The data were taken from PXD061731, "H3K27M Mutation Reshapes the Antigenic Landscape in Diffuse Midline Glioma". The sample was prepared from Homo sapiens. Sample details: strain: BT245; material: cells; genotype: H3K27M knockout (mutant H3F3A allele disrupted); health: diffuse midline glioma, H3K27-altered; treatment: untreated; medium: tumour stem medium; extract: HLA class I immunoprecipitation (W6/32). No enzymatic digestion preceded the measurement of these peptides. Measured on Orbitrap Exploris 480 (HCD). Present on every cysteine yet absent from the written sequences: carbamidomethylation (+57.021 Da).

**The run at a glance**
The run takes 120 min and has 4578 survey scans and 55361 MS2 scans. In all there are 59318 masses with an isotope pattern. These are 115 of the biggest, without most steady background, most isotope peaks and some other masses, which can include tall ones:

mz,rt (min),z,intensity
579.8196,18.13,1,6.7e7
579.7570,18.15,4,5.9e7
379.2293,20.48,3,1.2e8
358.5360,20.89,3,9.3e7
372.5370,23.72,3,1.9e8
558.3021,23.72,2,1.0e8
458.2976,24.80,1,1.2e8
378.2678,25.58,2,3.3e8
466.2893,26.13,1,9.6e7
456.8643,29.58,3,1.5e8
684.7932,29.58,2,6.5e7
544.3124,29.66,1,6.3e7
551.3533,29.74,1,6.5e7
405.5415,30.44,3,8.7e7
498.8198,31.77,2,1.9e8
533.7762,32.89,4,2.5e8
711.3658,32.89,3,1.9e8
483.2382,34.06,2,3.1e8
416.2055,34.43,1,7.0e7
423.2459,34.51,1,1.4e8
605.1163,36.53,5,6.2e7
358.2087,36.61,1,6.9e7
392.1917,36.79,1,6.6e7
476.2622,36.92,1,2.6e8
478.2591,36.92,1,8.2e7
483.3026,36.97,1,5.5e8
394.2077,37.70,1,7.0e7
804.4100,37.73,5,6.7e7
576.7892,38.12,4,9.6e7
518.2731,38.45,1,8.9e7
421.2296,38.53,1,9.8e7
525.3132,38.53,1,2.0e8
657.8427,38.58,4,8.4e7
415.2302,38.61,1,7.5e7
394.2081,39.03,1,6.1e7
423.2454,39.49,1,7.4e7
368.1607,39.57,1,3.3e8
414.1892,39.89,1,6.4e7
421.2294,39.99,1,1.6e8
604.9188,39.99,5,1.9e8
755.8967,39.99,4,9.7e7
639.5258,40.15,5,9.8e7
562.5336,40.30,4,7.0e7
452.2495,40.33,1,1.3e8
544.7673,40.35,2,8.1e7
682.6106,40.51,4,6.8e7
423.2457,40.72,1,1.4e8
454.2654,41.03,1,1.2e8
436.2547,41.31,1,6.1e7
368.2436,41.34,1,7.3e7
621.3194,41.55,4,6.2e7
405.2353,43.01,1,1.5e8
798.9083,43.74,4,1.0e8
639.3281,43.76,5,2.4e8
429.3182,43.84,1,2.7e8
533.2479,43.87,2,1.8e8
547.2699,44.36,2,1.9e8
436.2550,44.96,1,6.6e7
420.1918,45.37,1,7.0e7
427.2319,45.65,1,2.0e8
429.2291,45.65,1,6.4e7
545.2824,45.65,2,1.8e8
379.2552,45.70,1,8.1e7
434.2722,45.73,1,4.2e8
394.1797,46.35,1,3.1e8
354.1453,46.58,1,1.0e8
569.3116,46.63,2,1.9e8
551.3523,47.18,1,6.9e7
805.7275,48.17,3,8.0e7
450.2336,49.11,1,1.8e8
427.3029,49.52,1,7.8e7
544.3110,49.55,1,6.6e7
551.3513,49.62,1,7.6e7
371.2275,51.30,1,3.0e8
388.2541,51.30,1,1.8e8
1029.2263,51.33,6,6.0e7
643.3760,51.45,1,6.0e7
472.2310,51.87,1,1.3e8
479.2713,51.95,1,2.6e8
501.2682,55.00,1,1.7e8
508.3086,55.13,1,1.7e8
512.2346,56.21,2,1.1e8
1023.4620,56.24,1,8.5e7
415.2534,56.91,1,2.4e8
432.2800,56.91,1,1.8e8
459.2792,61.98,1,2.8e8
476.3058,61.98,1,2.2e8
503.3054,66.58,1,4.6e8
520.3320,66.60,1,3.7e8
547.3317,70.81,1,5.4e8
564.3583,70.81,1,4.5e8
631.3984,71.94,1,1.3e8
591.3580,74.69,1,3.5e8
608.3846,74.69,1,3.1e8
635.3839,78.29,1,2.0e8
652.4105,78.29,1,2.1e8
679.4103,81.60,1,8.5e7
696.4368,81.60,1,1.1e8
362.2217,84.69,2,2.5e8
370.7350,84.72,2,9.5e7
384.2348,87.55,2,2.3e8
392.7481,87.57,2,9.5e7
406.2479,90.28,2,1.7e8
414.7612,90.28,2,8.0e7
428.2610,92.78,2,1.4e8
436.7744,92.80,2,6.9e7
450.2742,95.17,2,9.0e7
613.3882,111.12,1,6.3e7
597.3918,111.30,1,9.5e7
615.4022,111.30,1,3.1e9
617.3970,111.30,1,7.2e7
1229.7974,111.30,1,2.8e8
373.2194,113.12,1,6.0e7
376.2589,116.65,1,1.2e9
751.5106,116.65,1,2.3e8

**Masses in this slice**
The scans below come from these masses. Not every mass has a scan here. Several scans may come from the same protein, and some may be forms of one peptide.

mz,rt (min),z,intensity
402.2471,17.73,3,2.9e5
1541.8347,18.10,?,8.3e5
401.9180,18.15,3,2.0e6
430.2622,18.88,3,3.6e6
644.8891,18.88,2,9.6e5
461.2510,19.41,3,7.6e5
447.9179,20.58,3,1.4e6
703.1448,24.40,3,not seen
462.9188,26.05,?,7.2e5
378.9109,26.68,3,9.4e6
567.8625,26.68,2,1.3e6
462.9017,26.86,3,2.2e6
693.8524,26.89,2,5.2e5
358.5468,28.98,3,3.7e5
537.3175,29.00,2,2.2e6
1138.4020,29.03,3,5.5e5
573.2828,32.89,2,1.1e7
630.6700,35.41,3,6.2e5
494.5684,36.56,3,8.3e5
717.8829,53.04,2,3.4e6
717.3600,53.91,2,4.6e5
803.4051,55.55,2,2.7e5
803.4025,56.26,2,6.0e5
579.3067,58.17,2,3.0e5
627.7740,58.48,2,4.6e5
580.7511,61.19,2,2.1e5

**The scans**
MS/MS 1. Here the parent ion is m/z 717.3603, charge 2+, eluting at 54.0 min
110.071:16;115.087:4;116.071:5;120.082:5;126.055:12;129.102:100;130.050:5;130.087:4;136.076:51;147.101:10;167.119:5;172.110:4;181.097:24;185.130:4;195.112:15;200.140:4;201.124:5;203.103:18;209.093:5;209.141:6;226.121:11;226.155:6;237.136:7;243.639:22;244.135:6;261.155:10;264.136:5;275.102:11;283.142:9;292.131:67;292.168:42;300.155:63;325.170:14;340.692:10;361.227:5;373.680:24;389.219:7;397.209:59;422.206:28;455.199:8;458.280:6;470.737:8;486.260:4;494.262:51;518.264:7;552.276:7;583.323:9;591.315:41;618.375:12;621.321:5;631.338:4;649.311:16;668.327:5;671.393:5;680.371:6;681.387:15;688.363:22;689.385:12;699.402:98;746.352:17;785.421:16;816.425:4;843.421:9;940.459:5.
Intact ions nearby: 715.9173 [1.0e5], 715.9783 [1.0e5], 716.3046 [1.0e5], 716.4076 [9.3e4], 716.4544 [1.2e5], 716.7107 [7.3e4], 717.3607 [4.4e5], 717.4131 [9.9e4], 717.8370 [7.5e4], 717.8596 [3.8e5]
Rank 1: YQYPPPPPPPPPS
Estimated confidence: confident, 99%
Ion assignments:
- 203.103: y2 +PS
- 300.155: y3 +P
- 397.209: y4 +P
- 494.262: y5 +P
- 591.315: y6 +P
- 688.363: y7 +P
- 785.421: y8 +P
- 292.131: b2 +YQ
- 746.352: b6
- 940.459: b8 +PP
- 275.102: b2-NH3
- 264.136: a2
- 167.119: internal PP-CO
- 195.112: internal PP
- 292.168: internal PPP
- 389.219: internal PPPP
- 583.323: internal PPPPPP
- 136.076: immonium Y

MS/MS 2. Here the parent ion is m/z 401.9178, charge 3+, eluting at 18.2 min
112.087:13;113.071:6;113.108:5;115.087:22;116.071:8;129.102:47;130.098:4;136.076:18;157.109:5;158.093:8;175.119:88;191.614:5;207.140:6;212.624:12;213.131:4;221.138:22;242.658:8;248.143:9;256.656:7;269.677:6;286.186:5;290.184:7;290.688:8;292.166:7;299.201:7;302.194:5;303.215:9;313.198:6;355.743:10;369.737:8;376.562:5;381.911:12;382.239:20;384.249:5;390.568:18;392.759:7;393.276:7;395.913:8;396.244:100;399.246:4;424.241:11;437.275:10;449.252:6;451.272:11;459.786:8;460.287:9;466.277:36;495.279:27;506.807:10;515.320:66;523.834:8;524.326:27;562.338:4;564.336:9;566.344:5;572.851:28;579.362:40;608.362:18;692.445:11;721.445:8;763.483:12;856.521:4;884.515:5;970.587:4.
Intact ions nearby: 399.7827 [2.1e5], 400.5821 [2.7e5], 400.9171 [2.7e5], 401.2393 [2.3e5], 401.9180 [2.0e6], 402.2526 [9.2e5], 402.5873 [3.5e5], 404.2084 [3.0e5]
Rank 1: RQRAILYKR
Estimated confidence: fairly confident, 90%
Ion assignments:
- 175.119: y1 +R
- 303.215: y2 +K
- 466.277: y3 +Y
- 579.362: y4 +L
- 290.184: y4++
- 692.445: y5 +I
- 763.483: y6 +A
- 524.326: y8++ +QR
- 221.138: b3++ +RQR
- 256.656: b4++ +A
- 313.198: b5++ +I
- 369.737: b6++ +L
- 451.272: b7++ +Y
- 515.320: b8++ +K
- 157.109: y1-H2O
- 158.093: y1-NH3
- 286.186: y2-NH3
- 449.252: y3-NH3
- 562.338: y4-NH3
- 424.241: b3-NH3
- 212.624: b3-NH3++
- 495.279: b4-NH3
- 248.143: b4-NH3++
- 608.362: b5-NH3
- 721.445: b6-NH3
- 884.515: b7-NH3
- 506.807: b8-NH3++
- 395.913: precursor-H2O+++
- 396.244: precursor-NH3+++
- 292.166: internal YK
- 112.087: immonium R-NH3
- 136.076: immonium Y

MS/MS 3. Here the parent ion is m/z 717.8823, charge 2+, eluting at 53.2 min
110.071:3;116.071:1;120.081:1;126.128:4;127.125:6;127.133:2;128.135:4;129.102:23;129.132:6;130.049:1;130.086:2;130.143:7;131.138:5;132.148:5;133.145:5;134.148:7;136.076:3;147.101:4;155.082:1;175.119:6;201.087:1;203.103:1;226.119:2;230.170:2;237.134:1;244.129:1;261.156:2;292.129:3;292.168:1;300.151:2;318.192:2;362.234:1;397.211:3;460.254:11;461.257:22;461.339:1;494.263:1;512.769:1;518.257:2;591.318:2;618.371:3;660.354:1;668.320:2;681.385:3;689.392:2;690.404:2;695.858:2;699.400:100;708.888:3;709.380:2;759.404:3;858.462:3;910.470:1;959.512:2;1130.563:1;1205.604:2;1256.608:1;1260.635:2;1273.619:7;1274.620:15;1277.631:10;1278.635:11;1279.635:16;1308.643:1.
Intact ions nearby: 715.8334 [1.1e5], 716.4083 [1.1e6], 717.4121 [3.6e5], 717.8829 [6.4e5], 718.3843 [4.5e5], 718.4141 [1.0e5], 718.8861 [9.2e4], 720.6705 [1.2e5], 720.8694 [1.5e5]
Rank 1: no reliable match

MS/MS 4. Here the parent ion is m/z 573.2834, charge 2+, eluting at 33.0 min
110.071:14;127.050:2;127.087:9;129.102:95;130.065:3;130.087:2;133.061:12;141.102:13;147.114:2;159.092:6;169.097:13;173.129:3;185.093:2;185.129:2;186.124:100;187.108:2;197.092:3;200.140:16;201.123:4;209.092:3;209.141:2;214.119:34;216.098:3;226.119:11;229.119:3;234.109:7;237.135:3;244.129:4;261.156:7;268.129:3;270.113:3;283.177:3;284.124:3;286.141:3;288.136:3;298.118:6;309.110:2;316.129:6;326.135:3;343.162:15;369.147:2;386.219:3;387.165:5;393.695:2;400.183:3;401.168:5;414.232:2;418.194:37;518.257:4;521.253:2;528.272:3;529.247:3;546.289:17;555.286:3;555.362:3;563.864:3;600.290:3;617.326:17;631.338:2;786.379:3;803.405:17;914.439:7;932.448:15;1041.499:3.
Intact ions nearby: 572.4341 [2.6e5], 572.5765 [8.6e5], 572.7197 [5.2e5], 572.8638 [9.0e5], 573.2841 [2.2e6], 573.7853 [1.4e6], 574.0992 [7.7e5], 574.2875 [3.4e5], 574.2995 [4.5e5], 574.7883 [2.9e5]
Rank 1: NVEWAKPSTN
Estimated confidence: confident, 99%
Ion assignments:
- 133.061: y1 +N
- 234.109: y2 +T
- 418.194: y4 +PS
- 546.289: y5 +K
- 617.326: y6 +A
- 803.405: y7 +W
- 932.448: y8 +E
- 214.119: b2 +NV
- 343.162: b3 +E
- 216.098: y2-H2O
- 400.183: y4-H2O
- 401.168: y4-NH3
- 786.379: y7-NH3
- 393.695: y7-NH3++
- 914.439: y8-H2O
- 197.092: b2-NH3
- 326.135: b3-NH3
- 186.124: a2
- 185.093: internal PS
- 200.140: internal AK
- 201.123: internal VE-CO
- 229.119: internal VE
- 268.129: internal PST-H2O
- 286.141: internal PST
- 288.136: internal EW-CO
- 298.118: internal EW-H2O
- 316.129: internal EW
- 386.219: internal WAK
- 387.165: internal EWA
- 414.232: internal KPST
- 159.092: immonium W

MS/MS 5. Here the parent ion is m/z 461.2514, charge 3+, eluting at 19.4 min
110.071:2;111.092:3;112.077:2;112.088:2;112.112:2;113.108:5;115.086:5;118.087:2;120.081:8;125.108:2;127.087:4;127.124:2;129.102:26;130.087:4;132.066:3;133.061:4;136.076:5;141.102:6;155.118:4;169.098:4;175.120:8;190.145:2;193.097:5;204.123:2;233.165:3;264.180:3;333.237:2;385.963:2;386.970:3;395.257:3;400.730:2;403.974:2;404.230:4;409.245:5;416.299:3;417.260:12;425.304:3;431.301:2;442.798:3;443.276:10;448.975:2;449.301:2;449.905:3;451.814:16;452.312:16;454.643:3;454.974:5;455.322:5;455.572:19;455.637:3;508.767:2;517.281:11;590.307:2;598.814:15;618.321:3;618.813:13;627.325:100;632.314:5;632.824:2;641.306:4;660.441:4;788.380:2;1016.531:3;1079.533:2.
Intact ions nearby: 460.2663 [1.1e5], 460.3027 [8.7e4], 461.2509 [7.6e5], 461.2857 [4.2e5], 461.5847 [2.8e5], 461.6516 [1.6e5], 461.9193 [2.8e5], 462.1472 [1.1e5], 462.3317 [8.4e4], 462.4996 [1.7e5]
Rank 1: KGYSENMRKLR
Estimated confidence: confident, 99%
Ion assignments:
- 175.120: y1 +R
- 416.299: y3 +KL
- 409.245: y6++ +NMR
- 517.281: y8++ +SE
- 598.814: y9++ +Y
- 627.325: y10++ +G
- 400.730: y6-NH3++
- 1016.531: y8-NH3
- 508.767: y8-NH3++
- 618.321: y10-H2O++
- 618.813: y10-NH3++
- 169.098: b2-NH3
- 455.572: precursor-NH3+++
- 112.088: immonium R-NH3
- 136.076: immonium Y

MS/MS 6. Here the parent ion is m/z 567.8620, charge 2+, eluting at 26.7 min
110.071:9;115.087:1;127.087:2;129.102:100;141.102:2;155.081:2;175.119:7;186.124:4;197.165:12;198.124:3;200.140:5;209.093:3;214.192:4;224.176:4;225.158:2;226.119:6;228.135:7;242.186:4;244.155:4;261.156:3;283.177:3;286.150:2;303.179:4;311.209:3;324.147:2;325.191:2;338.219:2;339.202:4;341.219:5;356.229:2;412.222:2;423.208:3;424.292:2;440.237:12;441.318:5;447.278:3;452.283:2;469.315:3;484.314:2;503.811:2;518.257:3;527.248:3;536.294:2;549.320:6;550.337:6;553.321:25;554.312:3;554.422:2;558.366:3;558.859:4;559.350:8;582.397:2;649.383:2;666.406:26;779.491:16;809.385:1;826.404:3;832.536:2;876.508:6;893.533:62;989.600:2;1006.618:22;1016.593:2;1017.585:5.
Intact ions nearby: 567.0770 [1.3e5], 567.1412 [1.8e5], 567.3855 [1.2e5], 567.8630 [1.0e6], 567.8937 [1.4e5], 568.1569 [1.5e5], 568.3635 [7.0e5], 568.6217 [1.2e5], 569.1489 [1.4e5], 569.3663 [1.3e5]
Rank 1: KINLIIHQR
Estimated confidence: confident, 99%
Ion assignments:
- 175.119: y1 +R
- 303.179: y2 +Q
- 440.237: y3 +H
- 553.321: y4 +I
- 666.406: y5 +I
- 779.491: y6 +L
- 893.533: y7 +N
- 1006.618: y8 +I
- 503.811: y8++
- 242.186: b2 +KI
- 356.229: b3 +N
- 469.315: b4 +L
- 582.397: b5 +I
- 832.536: b7 +IH
- 286.150: y2-NH3
- 423.208: y3-NH3
- 536.294: y4-NH3
- 649.383: y5-NH3
- 325.191: y5-NH3++
- 876.508: y7-NH3
- 989.600: y8-NH3
- 224.176: b2-H2O
- 225.158: b2-NH3
- 338.219: b3-H2O
- 339.202: b3-NH3
- 452.283: b4-NH3
- 214.192: a2
- 441.318: a4
- 558.859: precursor-H2O++
- 559.350: precursor-NH3++
- 200.140: internal IN-CO
- 228.135: internal IN
- 341.219: internal INL
- 110.071: immonium H

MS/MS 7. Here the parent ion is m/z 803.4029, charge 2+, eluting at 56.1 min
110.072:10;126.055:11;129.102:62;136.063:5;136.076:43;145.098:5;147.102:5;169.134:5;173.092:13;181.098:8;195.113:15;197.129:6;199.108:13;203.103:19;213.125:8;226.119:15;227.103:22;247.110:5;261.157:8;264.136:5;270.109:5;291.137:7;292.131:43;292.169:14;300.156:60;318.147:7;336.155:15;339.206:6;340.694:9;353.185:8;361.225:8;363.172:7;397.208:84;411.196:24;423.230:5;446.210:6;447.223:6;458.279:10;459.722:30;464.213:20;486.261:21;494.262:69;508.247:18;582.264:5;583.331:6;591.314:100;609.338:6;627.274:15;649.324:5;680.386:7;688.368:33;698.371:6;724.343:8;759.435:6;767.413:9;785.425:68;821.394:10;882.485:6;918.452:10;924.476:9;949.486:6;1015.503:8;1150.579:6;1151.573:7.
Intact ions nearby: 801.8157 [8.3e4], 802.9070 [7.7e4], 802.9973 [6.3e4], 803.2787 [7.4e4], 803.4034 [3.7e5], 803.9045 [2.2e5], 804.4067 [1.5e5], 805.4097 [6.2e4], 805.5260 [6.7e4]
Relative to scan 1, the neutral mass is about 172.09 Da heavier. Shared peaks include scan 1's y2, y3, y4, y5, y6, y7 and y8. Moved by the same mass: that scan's b2 to 464.213 (b4 here), b6 to 918.452 (b8 here).
Rank 1: TAYQYPPPPPPPPPS
Estimated confidence: confident, 99%
Ion assignments:
- 203.103: y2 +PS
- 300.156: y3 +P
- 397.208: y4 +P
- 494.262: y5 +P
- 591.314: y6 +P
- 688.368: y7 +P
- 785.425: y8 +P
- 882.485: y9 +P
- 173.092: b2 +TA
- 336.155: b3 +Y
- 464.213: b4 +Q
- 627.274: b5 +Y
- 724.343: b6 +P
- 821.394: b7 +P
- 918.452: b8 +P
- 1015.503: b9 +P
- 767.413: y8-H2O
- 318.147: b3-H2O
- 446.210: b4-H2O
- 145.098: a2
- 195.113: internal PP
- 264.136: internal YQ-CO
- 292.131: internal YQ
- 292.169: internal PPP
- 136.076: immonium Y

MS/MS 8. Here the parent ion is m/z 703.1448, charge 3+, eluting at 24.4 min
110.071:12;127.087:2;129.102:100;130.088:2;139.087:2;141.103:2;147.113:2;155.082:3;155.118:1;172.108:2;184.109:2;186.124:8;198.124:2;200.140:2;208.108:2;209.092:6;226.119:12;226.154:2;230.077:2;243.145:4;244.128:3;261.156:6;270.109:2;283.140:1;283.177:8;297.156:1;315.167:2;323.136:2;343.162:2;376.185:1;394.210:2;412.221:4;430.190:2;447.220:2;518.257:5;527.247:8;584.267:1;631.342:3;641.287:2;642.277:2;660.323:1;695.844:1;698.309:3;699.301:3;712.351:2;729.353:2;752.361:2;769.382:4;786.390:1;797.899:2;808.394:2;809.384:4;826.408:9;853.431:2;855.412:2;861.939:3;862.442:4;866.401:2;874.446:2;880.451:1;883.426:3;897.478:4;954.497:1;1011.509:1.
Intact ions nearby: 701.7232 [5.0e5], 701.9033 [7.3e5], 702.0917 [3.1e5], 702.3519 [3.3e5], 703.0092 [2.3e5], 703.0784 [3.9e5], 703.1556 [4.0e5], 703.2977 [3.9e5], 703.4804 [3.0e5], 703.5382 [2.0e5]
Rank 1: not identified

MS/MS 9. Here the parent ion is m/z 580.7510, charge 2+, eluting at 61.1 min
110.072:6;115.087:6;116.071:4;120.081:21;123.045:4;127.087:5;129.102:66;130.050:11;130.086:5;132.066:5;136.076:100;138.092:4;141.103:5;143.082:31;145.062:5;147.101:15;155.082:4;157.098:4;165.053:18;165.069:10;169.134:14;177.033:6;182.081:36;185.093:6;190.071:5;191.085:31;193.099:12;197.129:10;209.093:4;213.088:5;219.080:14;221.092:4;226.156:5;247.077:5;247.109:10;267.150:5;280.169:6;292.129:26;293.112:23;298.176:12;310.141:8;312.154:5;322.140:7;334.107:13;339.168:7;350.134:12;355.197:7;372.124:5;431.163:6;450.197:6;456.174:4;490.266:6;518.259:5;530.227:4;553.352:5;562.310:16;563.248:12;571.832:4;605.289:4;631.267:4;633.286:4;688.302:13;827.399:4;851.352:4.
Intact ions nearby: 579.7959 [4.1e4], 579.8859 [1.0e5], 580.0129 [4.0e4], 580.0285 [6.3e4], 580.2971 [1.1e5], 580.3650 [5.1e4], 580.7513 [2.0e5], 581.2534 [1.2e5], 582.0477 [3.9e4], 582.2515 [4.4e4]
Rank 1: SMDPVTGYQY
Estimated confidence: fairly confident, 95%
Ion assignments:
- 182.081: y1 +Y
- 310.141: y2 +Q
- 827.399: y7
- 219.080: b2 +SM
- 334.107: b3 +D
- 431.163: b4 +P
- 530.227: b5 +V
- 631.267: b6 +T
- 688.302: b7 +G
- 851.352: b8 +Y
- 292.129: y2-H2O
- 293.112: y2-NH3
- 456.174: y3-NH3
- 191.085: a2
- 280.169: internal PVT-H2O
- 298.176: internal PVT
- 312.154: internal DPV
- 322.140: internal TGY
- 355.197: internal PVTG
- 450.197: internal TGYQ
- 518.259: internal PVTGY
- 136.076: immonium Y

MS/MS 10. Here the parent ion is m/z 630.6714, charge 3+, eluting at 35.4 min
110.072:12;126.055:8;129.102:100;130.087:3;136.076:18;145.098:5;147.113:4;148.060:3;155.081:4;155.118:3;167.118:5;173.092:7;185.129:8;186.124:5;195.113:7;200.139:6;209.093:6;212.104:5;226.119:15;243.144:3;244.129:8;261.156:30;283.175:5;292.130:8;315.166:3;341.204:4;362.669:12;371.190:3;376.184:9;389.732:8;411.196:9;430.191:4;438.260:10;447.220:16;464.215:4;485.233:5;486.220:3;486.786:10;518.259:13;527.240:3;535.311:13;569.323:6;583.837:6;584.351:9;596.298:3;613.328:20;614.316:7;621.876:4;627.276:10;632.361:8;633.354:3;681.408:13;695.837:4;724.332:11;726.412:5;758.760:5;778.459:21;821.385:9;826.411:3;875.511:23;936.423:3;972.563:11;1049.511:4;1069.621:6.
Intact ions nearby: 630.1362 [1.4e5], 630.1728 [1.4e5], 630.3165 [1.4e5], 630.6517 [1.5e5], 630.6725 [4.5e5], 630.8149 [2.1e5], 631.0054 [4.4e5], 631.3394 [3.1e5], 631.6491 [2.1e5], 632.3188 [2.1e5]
Relative to scan 7, this peptide measures about 284.20 Da heavier. The peaks in common include that scan's b2, b4, b5, b6 and b7. Shifted by that mass: scan 7's y3 to 584.351 (y5 here), y4 to 681.408 (y6 here), y5 to 778.459 (y7 here), y6 to 875.511 (y8 here), y7 to 972.563 (y9 here).
Rank 1: TAYQYPPPPPPPPPSRK
Estimated confidence: confident, 99%
Ion assignments:
- 147.113: y1 +K
- 584.351: y5
- 681.408: y6 +P
- 341.204: y6++
- 778.459: y7 +P
- 389.732: y7++
- 875.511: y8 +P
- 438.260: y8++
- 972.563: y9 +P
- 486.786: y9++
- 1069.621: y10 +P
- 535.311: y10++
- 583.837: y11++ +P
- 632.361: y12++ +P
- 173.092: b2 +TA
- 464.215: b4 +YQ
- 627.276: b5 +Y
- 724.332: b6 +P
- 821.385: b7 +P
- 129.102: y1-H2O
- 130.087: y1-NH3
- 155.081: b2-H2O
- 145.098: a2
- 136.076: immonium Y

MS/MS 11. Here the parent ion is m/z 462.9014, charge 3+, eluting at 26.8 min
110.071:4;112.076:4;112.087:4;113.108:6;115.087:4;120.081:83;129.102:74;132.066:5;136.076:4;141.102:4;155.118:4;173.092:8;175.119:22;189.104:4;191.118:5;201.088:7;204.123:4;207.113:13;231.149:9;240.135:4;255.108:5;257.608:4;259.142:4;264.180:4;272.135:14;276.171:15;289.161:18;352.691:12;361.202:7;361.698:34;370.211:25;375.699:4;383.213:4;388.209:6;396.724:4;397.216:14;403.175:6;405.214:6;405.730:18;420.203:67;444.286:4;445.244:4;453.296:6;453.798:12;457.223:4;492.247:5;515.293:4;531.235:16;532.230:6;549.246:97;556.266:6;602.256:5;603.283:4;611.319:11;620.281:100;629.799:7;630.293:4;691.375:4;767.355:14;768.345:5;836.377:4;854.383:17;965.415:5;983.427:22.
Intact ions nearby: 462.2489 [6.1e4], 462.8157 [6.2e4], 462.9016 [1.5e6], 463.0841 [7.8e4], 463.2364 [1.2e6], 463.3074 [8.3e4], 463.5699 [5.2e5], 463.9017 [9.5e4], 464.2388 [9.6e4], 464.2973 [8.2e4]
Rank 1: KFKESFAEMNR
Estimated confidence: confident, 99%
Ion assignments:
- 175.119: y1 +R
- 289.161: y2 +N
- 420.203: y3 +M
- 549.246: y4 +E
- 620.281: y5 +A
- 767.355: y6 +F
- 854.383: y7 +S
- 983.427: y8 +E
- 556.266: y9++ +K
- 629.799: y10++ +F
- 276.171: b2 +KF
- 272.135: y2-NH3
- 403.175: y3-NH3
- 531.235: y4-H2O
- 836.377: y7-H2O
- 965.415: y8-H2O
- 259.142: b2-NH3
- 515.293: b4-H2O
- 375.699: b6-NH3++
- 457.223: precursor-NH3+++
- 173.092: internal AE-CO
- 201.088: internal AE
- 405.214: internal FKE
- 492.247: internal FKES
- 112.087: immonium R-NH3
- 120.081: immonium F

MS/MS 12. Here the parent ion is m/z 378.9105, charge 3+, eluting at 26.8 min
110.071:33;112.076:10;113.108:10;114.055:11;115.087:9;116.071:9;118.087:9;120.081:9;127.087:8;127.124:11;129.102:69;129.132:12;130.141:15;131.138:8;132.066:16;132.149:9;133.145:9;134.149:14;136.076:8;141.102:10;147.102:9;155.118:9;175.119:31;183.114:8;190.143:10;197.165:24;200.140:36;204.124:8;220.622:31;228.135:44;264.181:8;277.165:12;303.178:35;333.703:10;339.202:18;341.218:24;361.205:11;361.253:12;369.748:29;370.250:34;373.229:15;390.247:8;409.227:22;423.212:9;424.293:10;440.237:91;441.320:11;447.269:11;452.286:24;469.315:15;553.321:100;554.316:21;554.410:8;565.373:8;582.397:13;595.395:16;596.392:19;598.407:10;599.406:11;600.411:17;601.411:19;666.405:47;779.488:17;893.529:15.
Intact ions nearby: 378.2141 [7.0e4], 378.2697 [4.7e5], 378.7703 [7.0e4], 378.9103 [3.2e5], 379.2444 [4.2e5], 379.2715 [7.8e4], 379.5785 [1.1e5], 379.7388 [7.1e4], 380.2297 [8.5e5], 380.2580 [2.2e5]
Same neutral mass as scan 6, in a different charge state and at about the same time. Shared peaks include that scan's b5, y1, y2, y3, y4, y5, y6 and y7.
Rank 1: KINLIIHQR
Estimated confidence: confident, 99%
Ion assignments:
- 175.119: y1 +R
- 303.178: y2 +Q
- 440.237: y3 +H
- 220.622: y3++
- 553.321: y4 +I
- 277.165: y4++
- 666.405: y5 +I
- 333.703: y5++
- 779.488: y6 +L
- 390.247: y6++
- 893.529: y7 +N
- 447.269: y7++
- 469.315: b4
- 582.397: b5 +I
- 423.212: y3-NH3
- 339.202: b3-NH3
- 452.286: b4-NH3
- 565.373: b5-NH3
- 441.320: a4
- 373.229: precursor-NH3+++
- 200.140: internal IN-CO
- 228.135: internal IN
- 341.218: internal INL
- 110.071: immonium H

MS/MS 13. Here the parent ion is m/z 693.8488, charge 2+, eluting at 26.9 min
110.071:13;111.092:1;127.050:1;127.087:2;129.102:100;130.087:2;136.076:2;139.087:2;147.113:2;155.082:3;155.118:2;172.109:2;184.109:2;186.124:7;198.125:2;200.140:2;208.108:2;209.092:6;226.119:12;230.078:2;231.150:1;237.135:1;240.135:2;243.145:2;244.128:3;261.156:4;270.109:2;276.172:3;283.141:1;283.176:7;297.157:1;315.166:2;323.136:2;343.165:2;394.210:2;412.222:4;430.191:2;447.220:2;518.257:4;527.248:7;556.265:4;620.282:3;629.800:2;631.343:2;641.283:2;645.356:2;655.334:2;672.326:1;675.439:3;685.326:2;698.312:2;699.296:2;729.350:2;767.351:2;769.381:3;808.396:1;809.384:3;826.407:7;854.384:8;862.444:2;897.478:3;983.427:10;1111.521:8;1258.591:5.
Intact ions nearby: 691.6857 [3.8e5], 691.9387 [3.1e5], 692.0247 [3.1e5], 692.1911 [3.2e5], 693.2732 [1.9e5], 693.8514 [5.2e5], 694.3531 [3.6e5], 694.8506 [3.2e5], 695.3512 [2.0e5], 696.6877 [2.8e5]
Same neutral mass as scan 11, at another charge and at about the same time. Shared peaks include that scan's b2, y5, y6, y7, y8, y9++ and y10++.
Rank 1: KFKESFAEMNR
Estimated confidence: confident, 99%
Ion assignments:
- 620.282: y5
- 767.351: y6 +F
- 854.384: y7 +S
- 983.427: y8 +E
- 1111.521: y9 +K
- 556.265: y9++
- 1258.591: y10 +F
- 629.800: y10++
- 276.172: b2 +KF

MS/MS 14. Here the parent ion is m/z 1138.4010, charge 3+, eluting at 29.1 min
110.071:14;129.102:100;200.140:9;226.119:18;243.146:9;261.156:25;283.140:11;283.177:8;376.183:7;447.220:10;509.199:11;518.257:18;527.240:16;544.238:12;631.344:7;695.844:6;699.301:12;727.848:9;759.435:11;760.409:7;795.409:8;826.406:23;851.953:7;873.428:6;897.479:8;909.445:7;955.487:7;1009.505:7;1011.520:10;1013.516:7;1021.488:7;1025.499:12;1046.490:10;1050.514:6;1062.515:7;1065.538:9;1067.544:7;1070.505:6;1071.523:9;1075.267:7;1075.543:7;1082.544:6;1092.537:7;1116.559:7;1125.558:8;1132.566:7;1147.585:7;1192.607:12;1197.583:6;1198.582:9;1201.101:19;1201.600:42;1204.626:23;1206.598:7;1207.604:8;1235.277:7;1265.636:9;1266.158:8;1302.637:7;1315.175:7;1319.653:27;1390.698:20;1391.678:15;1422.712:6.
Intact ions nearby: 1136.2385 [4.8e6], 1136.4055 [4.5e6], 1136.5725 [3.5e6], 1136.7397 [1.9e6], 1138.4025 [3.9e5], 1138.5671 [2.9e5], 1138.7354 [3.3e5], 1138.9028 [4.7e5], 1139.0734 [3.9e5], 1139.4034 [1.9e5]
Rank 1: unknown

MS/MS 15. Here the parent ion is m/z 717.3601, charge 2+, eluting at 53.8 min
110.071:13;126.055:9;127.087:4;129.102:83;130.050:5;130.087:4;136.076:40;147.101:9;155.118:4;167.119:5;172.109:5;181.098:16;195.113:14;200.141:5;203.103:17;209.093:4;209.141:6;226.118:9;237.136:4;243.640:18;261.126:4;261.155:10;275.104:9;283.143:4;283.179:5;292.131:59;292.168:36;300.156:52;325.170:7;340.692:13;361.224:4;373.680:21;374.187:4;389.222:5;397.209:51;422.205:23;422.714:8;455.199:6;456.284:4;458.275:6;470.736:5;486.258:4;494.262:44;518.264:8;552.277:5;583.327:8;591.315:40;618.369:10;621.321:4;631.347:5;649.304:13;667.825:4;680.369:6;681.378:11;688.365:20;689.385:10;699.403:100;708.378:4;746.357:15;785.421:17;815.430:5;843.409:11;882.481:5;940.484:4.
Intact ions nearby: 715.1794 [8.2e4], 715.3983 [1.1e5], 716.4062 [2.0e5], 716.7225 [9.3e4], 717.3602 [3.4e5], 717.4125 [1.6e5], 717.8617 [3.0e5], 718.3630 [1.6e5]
The same precursor as scan 1 and at about the same time. Shared peaks include scan 1's b6, y2, y3, y4, y5, y6, y7 and y8.
Rank 1: YQYPPPPPPPPPS
Estimated confidence: confident, 99%
Ion assignments:
- 203.103: y2 +PS
- 300.156: y3 +P
- 397.209: y4 +P
- 494.262: y5 +P
- 591.315: y6 +P
- 688.365: y7 +P
- 785.421: y8 +P
- 882.481: y9 +P
- 292.131: b2 +YQ
- 455.199: b3 +Y
- 649.304: b5 +PP
- 746.357: b6 +P
- 843.409: b7 +P
- 275.104: b2-NH3
- 167.119: internal PP-CO
- 195.113: internal PP
- 261.126: internal YP
- 292.168: internal PPP
- 389.222: internal PPPP
- 583.327: internal PPPPPP
- 136.076: immonium Y

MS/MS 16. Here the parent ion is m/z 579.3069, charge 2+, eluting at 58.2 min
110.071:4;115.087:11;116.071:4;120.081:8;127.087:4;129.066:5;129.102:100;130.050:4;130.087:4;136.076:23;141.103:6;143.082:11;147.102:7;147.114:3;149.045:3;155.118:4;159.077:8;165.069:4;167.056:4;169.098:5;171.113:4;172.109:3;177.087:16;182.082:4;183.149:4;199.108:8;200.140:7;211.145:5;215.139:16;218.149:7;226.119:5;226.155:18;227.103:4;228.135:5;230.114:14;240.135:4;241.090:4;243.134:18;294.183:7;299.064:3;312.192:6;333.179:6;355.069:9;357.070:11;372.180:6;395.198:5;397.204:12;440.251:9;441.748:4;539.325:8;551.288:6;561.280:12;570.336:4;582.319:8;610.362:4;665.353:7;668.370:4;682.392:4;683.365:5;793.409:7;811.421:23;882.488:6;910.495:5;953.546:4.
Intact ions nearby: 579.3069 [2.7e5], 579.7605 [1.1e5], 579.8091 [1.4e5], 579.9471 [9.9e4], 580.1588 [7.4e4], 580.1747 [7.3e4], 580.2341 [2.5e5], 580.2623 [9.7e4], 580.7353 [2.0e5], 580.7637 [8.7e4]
Rank 1: LEEPLTQVAAS
Estimated confidence: confident, 99%
Ion assignments:
- 177.087: y2 +AS
- 243.134: b2 +LE
- 372.180: b3 +E
- 582.319: b5 +PL
- 683.365: b6 +T
- 811.421: b7 +Q
- 910.495: b8 +V
- 159.077: y2-H2O
- 230.114: y3-H2O
- 665.353: b6-H2O
- 793.409: b7-H2O
- 215.139: a2
- 294.183: internal PLT-H2O
- 312.192: internal PLT
- 440.251: internal PLTQ
- 539.325: internal PLTQV
- 610.362: internal PLTQVA

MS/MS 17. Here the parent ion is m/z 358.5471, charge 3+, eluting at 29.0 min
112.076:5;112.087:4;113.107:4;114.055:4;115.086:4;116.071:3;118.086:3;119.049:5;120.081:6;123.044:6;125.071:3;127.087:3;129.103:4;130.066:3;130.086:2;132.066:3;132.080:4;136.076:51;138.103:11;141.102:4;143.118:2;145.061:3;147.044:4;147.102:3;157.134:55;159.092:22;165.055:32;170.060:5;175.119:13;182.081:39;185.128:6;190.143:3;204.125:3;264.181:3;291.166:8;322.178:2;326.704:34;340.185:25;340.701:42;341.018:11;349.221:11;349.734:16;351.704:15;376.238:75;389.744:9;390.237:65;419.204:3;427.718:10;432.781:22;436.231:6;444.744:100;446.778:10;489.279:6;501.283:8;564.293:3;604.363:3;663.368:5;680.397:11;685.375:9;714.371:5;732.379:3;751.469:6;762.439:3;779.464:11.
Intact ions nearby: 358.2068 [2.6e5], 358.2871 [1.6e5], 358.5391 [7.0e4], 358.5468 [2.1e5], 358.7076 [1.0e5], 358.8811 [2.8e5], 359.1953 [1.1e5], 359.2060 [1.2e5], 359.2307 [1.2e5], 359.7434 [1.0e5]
Rank 1: RRNPGVVIY
Estimated confidence: confident, 99%
Ion assignments:
- 182.081: y1 +Y
- 291.166: b5++
- 680.397: b6 +V
- 340.701: b6++
- 779.464: b7 +V
- 390.237: b7++
- 446.778: b8++ +I
- 663.368: b6-NH3
- 762.439: b7-NH3
- 751.469: a7
- 112.087: immonium R-NH3
- 136.076: immonium Y

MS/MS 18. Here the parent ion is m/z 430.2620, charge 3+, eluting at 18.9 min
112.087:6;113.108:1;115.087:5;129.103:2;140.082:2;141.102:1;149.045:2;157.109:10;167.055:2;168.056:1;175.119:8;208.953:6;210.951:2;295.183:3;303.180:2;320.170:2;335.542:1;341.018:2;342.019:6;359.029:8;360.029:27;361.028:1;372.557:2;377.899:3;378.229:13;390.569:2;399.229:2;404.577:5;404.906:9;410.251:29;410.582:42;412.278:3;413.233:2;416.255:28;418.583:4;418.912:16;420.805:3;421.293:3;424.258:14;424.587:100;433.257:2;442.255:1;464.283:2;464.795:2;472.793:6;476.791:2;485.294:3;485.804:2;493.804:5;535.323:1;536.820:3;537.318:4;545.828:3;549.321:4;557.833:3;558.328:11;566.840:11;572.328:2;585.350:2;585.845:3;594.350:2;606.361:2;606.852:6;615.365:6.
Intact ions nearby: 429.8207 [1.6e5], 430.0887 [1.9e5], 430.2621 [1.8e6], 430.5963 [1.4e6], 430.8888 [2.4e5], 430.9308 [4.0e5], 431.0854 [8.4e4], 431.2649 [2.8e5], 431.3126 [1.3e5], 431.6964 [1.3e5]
Rank 1: RYIRLQRQR
Estimated confidence: confident, 99%
Ion assignments:
- 175.119: y1 +R
- 303.180: y2 +Q
- 566.840: y8++
- 378.229: y8+++
- 320.170: b2 +RY
- 433.257: b3 +I
- 295.183: b4++ +R
- 493.804: b7++ +LQR
- 557.833: b8++ +Q
- 157.109: y1-H2O
- 442.255: y3-NH3
- 476.791: y7-NH3++
- 558.328: y8-NH3++
- 572.328: b4-NH3
- 485.294: b7-NH3++
- 549.321: b8-NH3++
- 424.258: precursor-H2O+++
- 424.587: precursor-NH3+++
- 112.087: immonium R-NH3

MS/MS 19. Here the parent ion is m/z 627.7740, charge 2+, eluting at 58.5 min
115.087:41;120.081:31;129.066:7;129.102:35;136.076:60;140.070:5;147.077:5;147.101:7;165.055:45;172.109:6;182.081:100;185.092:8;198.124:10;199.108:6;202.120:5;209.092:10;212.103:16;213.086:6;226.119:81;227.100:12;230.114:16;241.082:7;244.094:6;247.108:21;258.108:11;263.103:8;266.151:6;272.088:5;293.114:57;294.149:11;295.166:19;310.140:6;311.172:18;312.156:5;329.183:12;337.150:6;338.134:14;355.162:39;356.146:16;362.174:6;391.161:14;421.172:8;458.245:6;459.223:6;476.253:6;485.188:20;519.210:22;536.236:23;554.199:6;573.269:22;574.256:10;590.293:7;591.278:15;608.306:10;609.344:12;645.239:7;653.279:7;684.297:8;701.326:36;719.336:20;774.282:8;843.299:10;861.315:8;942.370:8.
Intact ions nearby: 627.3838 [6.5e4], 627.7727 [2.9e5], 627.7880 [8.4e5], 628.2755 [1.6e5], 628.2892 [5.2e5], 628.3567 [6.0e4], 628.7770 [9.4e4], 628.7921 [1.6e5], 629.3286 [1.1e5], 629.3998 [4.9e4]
Rank 1: SSDPEEESVLY
Estimated confidence: confident, 99%
Ion assignments:
- 182.081: y1 +Y
- 295.166: y2 +L
- 645.239: b6
- 774.282: b7 +E
- 861.315: b8 +S
- 272.088: b3-H2O
- 843.299: b8-H2O
- 942.370: b9-H2O
- 147.077: a2
- 338.134: internal PEE-H2O
- 356.146: internal PEE
- 485.188: internal PEEE
- 136.076: immonium Y
Likely co-fragmented peptide: QTVFDQPQEY, charge 2, m/z 627.79; its peaks: b2 230.114, b3 329.183, b4 476.253, y4 536.236, b5 591.278, b6 719.336

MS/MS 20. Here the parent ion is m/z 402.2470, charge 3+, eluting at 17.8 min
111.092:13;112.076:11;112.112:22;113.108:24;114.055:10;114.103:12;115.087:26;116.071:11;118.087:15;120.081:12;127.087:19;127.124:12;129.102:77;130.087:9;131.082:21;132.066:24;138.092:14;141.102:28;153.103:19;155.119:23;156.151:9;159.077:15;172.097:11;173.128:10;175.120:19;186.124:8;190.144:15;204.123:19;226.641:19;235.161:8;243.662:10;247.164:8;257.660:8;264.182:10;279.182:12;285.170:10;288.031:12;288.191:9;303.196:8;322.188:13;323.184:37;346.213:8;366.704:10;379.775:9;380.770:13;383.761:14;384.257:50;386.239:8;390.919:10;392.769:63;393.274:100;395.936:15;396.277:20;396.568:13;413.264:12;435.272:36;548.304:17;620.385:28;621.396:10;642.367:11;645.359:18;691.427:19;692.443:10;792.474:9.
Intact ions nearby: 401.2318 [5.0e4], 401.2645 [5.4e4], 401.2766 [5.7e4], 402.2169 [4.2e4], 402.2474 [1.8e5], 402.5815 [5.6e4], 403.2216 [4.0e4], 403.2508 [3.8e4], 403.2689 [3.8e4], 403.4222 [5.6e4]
Rank 1: RQKTAGKIFR
Estimated confidence: confident, 99%
Ion assignments:
- 175.120: y1 +R
- 322.188: y2 +F
- 435.272: y3 +I
- 620.385: y5 +GK
- 691.427: y6 +A
- 346.213: y6++
- 792.474: y7 +T
- 285.170: b2 +RQ
- 413.264: b3 +K
- 257.660: b4++ +T
- 642.367: b6 +AG
- 396.568: precursor-NH3+++
- 120.081: immonium F

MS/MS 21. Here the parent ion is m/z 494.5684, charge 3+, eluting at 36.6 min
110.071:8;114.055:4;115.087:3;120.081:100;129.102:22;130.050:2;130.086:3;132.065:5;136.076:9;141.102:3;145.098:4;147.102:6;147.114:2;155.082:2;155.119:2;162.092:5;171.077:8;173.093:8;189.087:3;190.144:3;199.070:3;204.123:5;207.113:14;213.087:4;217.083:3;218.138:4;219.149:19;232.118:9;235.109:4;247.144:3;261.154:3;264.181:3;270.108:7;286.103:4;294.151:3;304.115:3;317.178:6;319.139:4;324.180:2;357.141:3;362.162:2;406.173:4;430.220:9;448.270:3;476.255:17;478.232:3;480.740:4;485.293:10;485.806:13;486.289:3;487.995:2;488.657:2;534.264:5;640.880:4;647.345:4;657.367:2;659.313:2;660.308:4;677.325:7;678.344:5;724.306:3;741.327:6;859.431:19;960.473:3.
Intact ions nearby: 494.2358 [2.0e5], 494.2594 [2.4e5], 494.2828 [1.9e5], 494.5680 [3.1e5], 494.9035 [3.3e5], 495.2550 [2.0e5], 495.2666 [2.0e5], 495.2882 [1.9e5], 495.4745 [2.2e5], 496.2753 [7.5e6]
Rank 1: FSDTATPDIKSHY
Estimated confidence: confident, 99%
Ion assignments:
- 319.139: y2 +HY
- 406.173: y3 +S
- 534.264: y4 +K
- 647.345: y5 +I
- 324.180: y5++
- 859.431: y7 +PD
- 430.220: y7++
- 960.473: y8 +T
- 480.740: y8++
- 235.109: b2 +FS
- 659.313: y12-NH3++
- 207.113: a2
- 145.098: internal TA-CO
- 155.082: internal TA-H2O
- 173.093: internal TA
- 189.087: internal DT-CO
- 199.070: internal DT-H2O
- 213.087: internal PD
- 217.083: internal DT
- 286.103: internal SDT-H2O
- 304.115: internal SDT
- 110.071: immonium H
- 120.081: immonium F
- 136.076: immonium Y

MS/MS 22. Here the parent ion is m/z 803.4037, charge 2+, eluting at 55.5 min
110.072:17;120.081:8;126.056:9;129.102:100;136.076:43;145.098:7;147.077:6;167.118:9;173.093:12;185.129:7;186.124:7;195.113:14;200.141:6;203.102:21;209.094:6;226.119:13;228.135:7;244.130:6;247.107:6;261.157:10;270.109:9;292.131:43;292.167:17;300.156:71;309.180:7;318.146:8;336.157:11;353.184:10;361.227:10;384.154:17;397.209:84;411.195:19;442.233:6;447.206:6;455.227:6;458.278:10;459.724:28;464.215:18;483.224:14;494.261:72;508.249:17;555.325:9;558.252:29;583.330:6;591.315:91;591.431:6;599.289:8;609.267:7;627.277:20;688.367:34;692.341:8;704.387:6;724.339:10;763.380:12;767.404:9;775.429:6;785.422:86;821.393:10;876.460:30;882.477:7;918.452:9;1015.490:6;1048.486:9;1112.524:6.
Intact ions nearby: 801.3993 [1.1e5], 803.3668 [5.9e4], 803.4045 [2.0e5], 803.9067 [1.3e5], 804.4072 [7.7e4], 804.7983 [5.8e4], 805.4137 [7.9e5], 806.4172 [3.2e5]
The same precursor as scan 7. Shared peaks include that scan's y2, y3, y4, y5, y6, y7, y8 and y9.
Rank 1: TAYQYPPPPPPPPPS
Estimated confidence: confident, 99%
Ion assignments:
- 203.102: y2 +PS
- 300.156: y3 +P
- 397.209: y4 +P
- 494.261: y5 +P
- 591.315: y6 +P
- 688.367: y7 +P
- 785.422: y8 +P
- 882.477: y9 +P
- 173.093: b2 +TA
- 336.157: b3 +Y
- 464.215: b4 +Q
- 627.277: b5 +Y
- 724.339: b6 +P
- 821.393: b7 +P
- 1015.490: b9 +PP
- 767.404: y8-H2O
- 318.146: b3-H2O
- 609.267: b5-H2O
- 145.098: a2
- 167.118: internal PP-CO
- 195.113: internal PP
- 292.131: internal YQ
- 292.167: internal PPP
- 455.227: internal YPPP
- 136.076: immonium Y

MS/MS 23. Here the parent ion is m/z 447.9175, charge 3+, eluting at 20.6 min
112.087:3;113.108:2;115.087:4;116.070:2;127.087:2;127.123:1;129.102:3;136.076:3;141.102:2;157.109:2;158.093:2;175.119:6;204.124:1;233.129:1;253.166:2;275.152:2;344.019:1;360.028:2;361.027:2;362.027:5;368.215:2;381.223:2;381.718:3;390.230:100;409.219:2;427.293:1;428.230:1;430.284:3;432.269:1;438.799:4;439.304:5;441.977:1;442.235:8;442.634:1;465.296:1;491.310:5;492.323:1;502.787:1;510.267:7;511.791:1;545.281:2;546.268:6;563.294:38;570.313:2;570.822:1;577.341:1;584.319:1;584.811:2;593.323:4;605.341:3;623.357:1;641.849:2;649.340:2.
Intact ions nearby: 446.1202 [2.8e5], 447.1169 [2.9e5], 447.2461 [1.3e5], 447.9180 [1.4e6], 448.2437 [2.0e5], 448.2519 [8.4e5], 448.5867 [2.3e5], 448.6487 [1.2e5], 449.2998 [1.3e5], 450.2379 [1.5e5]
Rank 1: RYKDLRTAYR
Estimated confidence: confident, 99%
Ion assignments:
- 175.119: y1 +R
- 409.219: y3 +AY
- 510.267: y4 +T
- 390.230: y6++ +LR
- 511.791: y8++ +KD
- 593.323: y9++ +Y
- 563.294: b4
- 502.787: b8++
- 584.319: b9++ +Y
- 157.109: y1-H2O
- 158.093: y1-NH3
- 649.340: y5-NH3
- 381.223: y6-H2O++
- 381.718: y6-NH3++
- 584.811: y9-NH3++
- 545.281: b4-H2O
- 546.268: b4-NH3
- 112.087: immonium R-NH3
- 136.076: immonium Y

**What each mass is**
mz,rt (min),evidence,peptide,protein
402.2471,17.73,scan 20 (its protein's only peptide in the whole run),RQKTAGKIFR,C19orf44 (rests on one peptide)
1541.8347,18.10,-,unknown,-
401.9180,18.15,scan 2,RQRAILYKR,RPL7A
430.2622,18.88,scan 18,RYIRLQRQR,RPL7A
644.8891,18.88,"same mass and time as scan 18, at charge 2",RYIRLQRQR,RPL7A
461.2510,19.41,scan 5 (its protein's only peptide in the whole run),KGYSENMRKLR,PPM1E (rests on one peptide)
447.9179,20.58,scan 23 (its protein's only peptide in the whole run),RYKDLRTAYR,SUPT6H (rests on one peptide)
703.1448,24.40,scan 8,unknown,-
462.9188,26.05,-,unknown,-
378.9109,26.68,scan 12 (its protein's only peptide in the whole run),KINLIIHQR,ZNF777 (rests on one peptide)
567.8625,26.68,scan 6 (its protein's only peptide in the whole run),KINLIIHQR,ZNF777 (rests on one peptide)
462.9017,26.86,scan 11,KFKESFAEMNR,COX4I1
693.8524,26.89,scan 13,KFKESFAEMNR,COX4I1
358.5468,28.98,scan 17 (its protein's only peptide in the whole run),RRNPGVVIY,MRPL43 (rests on one peptide)
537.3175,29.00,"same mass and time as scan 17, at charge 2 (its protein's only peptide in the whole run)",RRNPGVVIY,MRPL43 (rests on one peptide)
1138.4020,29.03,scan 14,unknown,-
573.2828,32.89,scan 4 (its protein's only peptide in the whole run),NVEWAKPSTN,EIF3G (rests on one peptide)
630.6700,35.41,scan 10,TAYQYPPPPPPPPPSRK,DDX17
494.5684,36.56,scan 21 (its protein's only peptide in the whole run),FSDTATPDIKSHY,CIB1 (rests on one peptide)
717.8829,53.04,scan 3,unknown,-
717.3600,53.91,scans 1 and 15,YQYPPPPPPPPPS,DDX17
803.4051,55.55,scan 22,TAYQYPPPPPPPPPS,DDX17
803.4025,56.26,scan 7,TAYQYPPPPPPPPPS,DDX17
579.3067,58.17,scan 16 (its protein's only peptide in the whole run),LEEPLTQVAAS,LAMTOR2 (rests on one peptide)
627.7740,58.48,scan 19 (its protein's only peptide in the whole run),SSDPEEESVLY,TOMM34 (rests on one peptide)
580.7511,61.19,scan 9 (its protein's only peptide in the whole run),SMDPVTGYQY,PAX3 (rests on one peptide)

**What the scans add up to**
- Scans 1, 7, 10, 15 and 22: 3 peptides of Probable ATP-dependent RNA helicase DDX17 (DDX17, Q92841). These scans cover residues 713-729 of its 729 residues.
- Scans 2 and 18: 2 peptides of Large ribosomal subunit protein eL8 (RPL7A, P62424). These scans cover residues 59-73 of its 266 residues.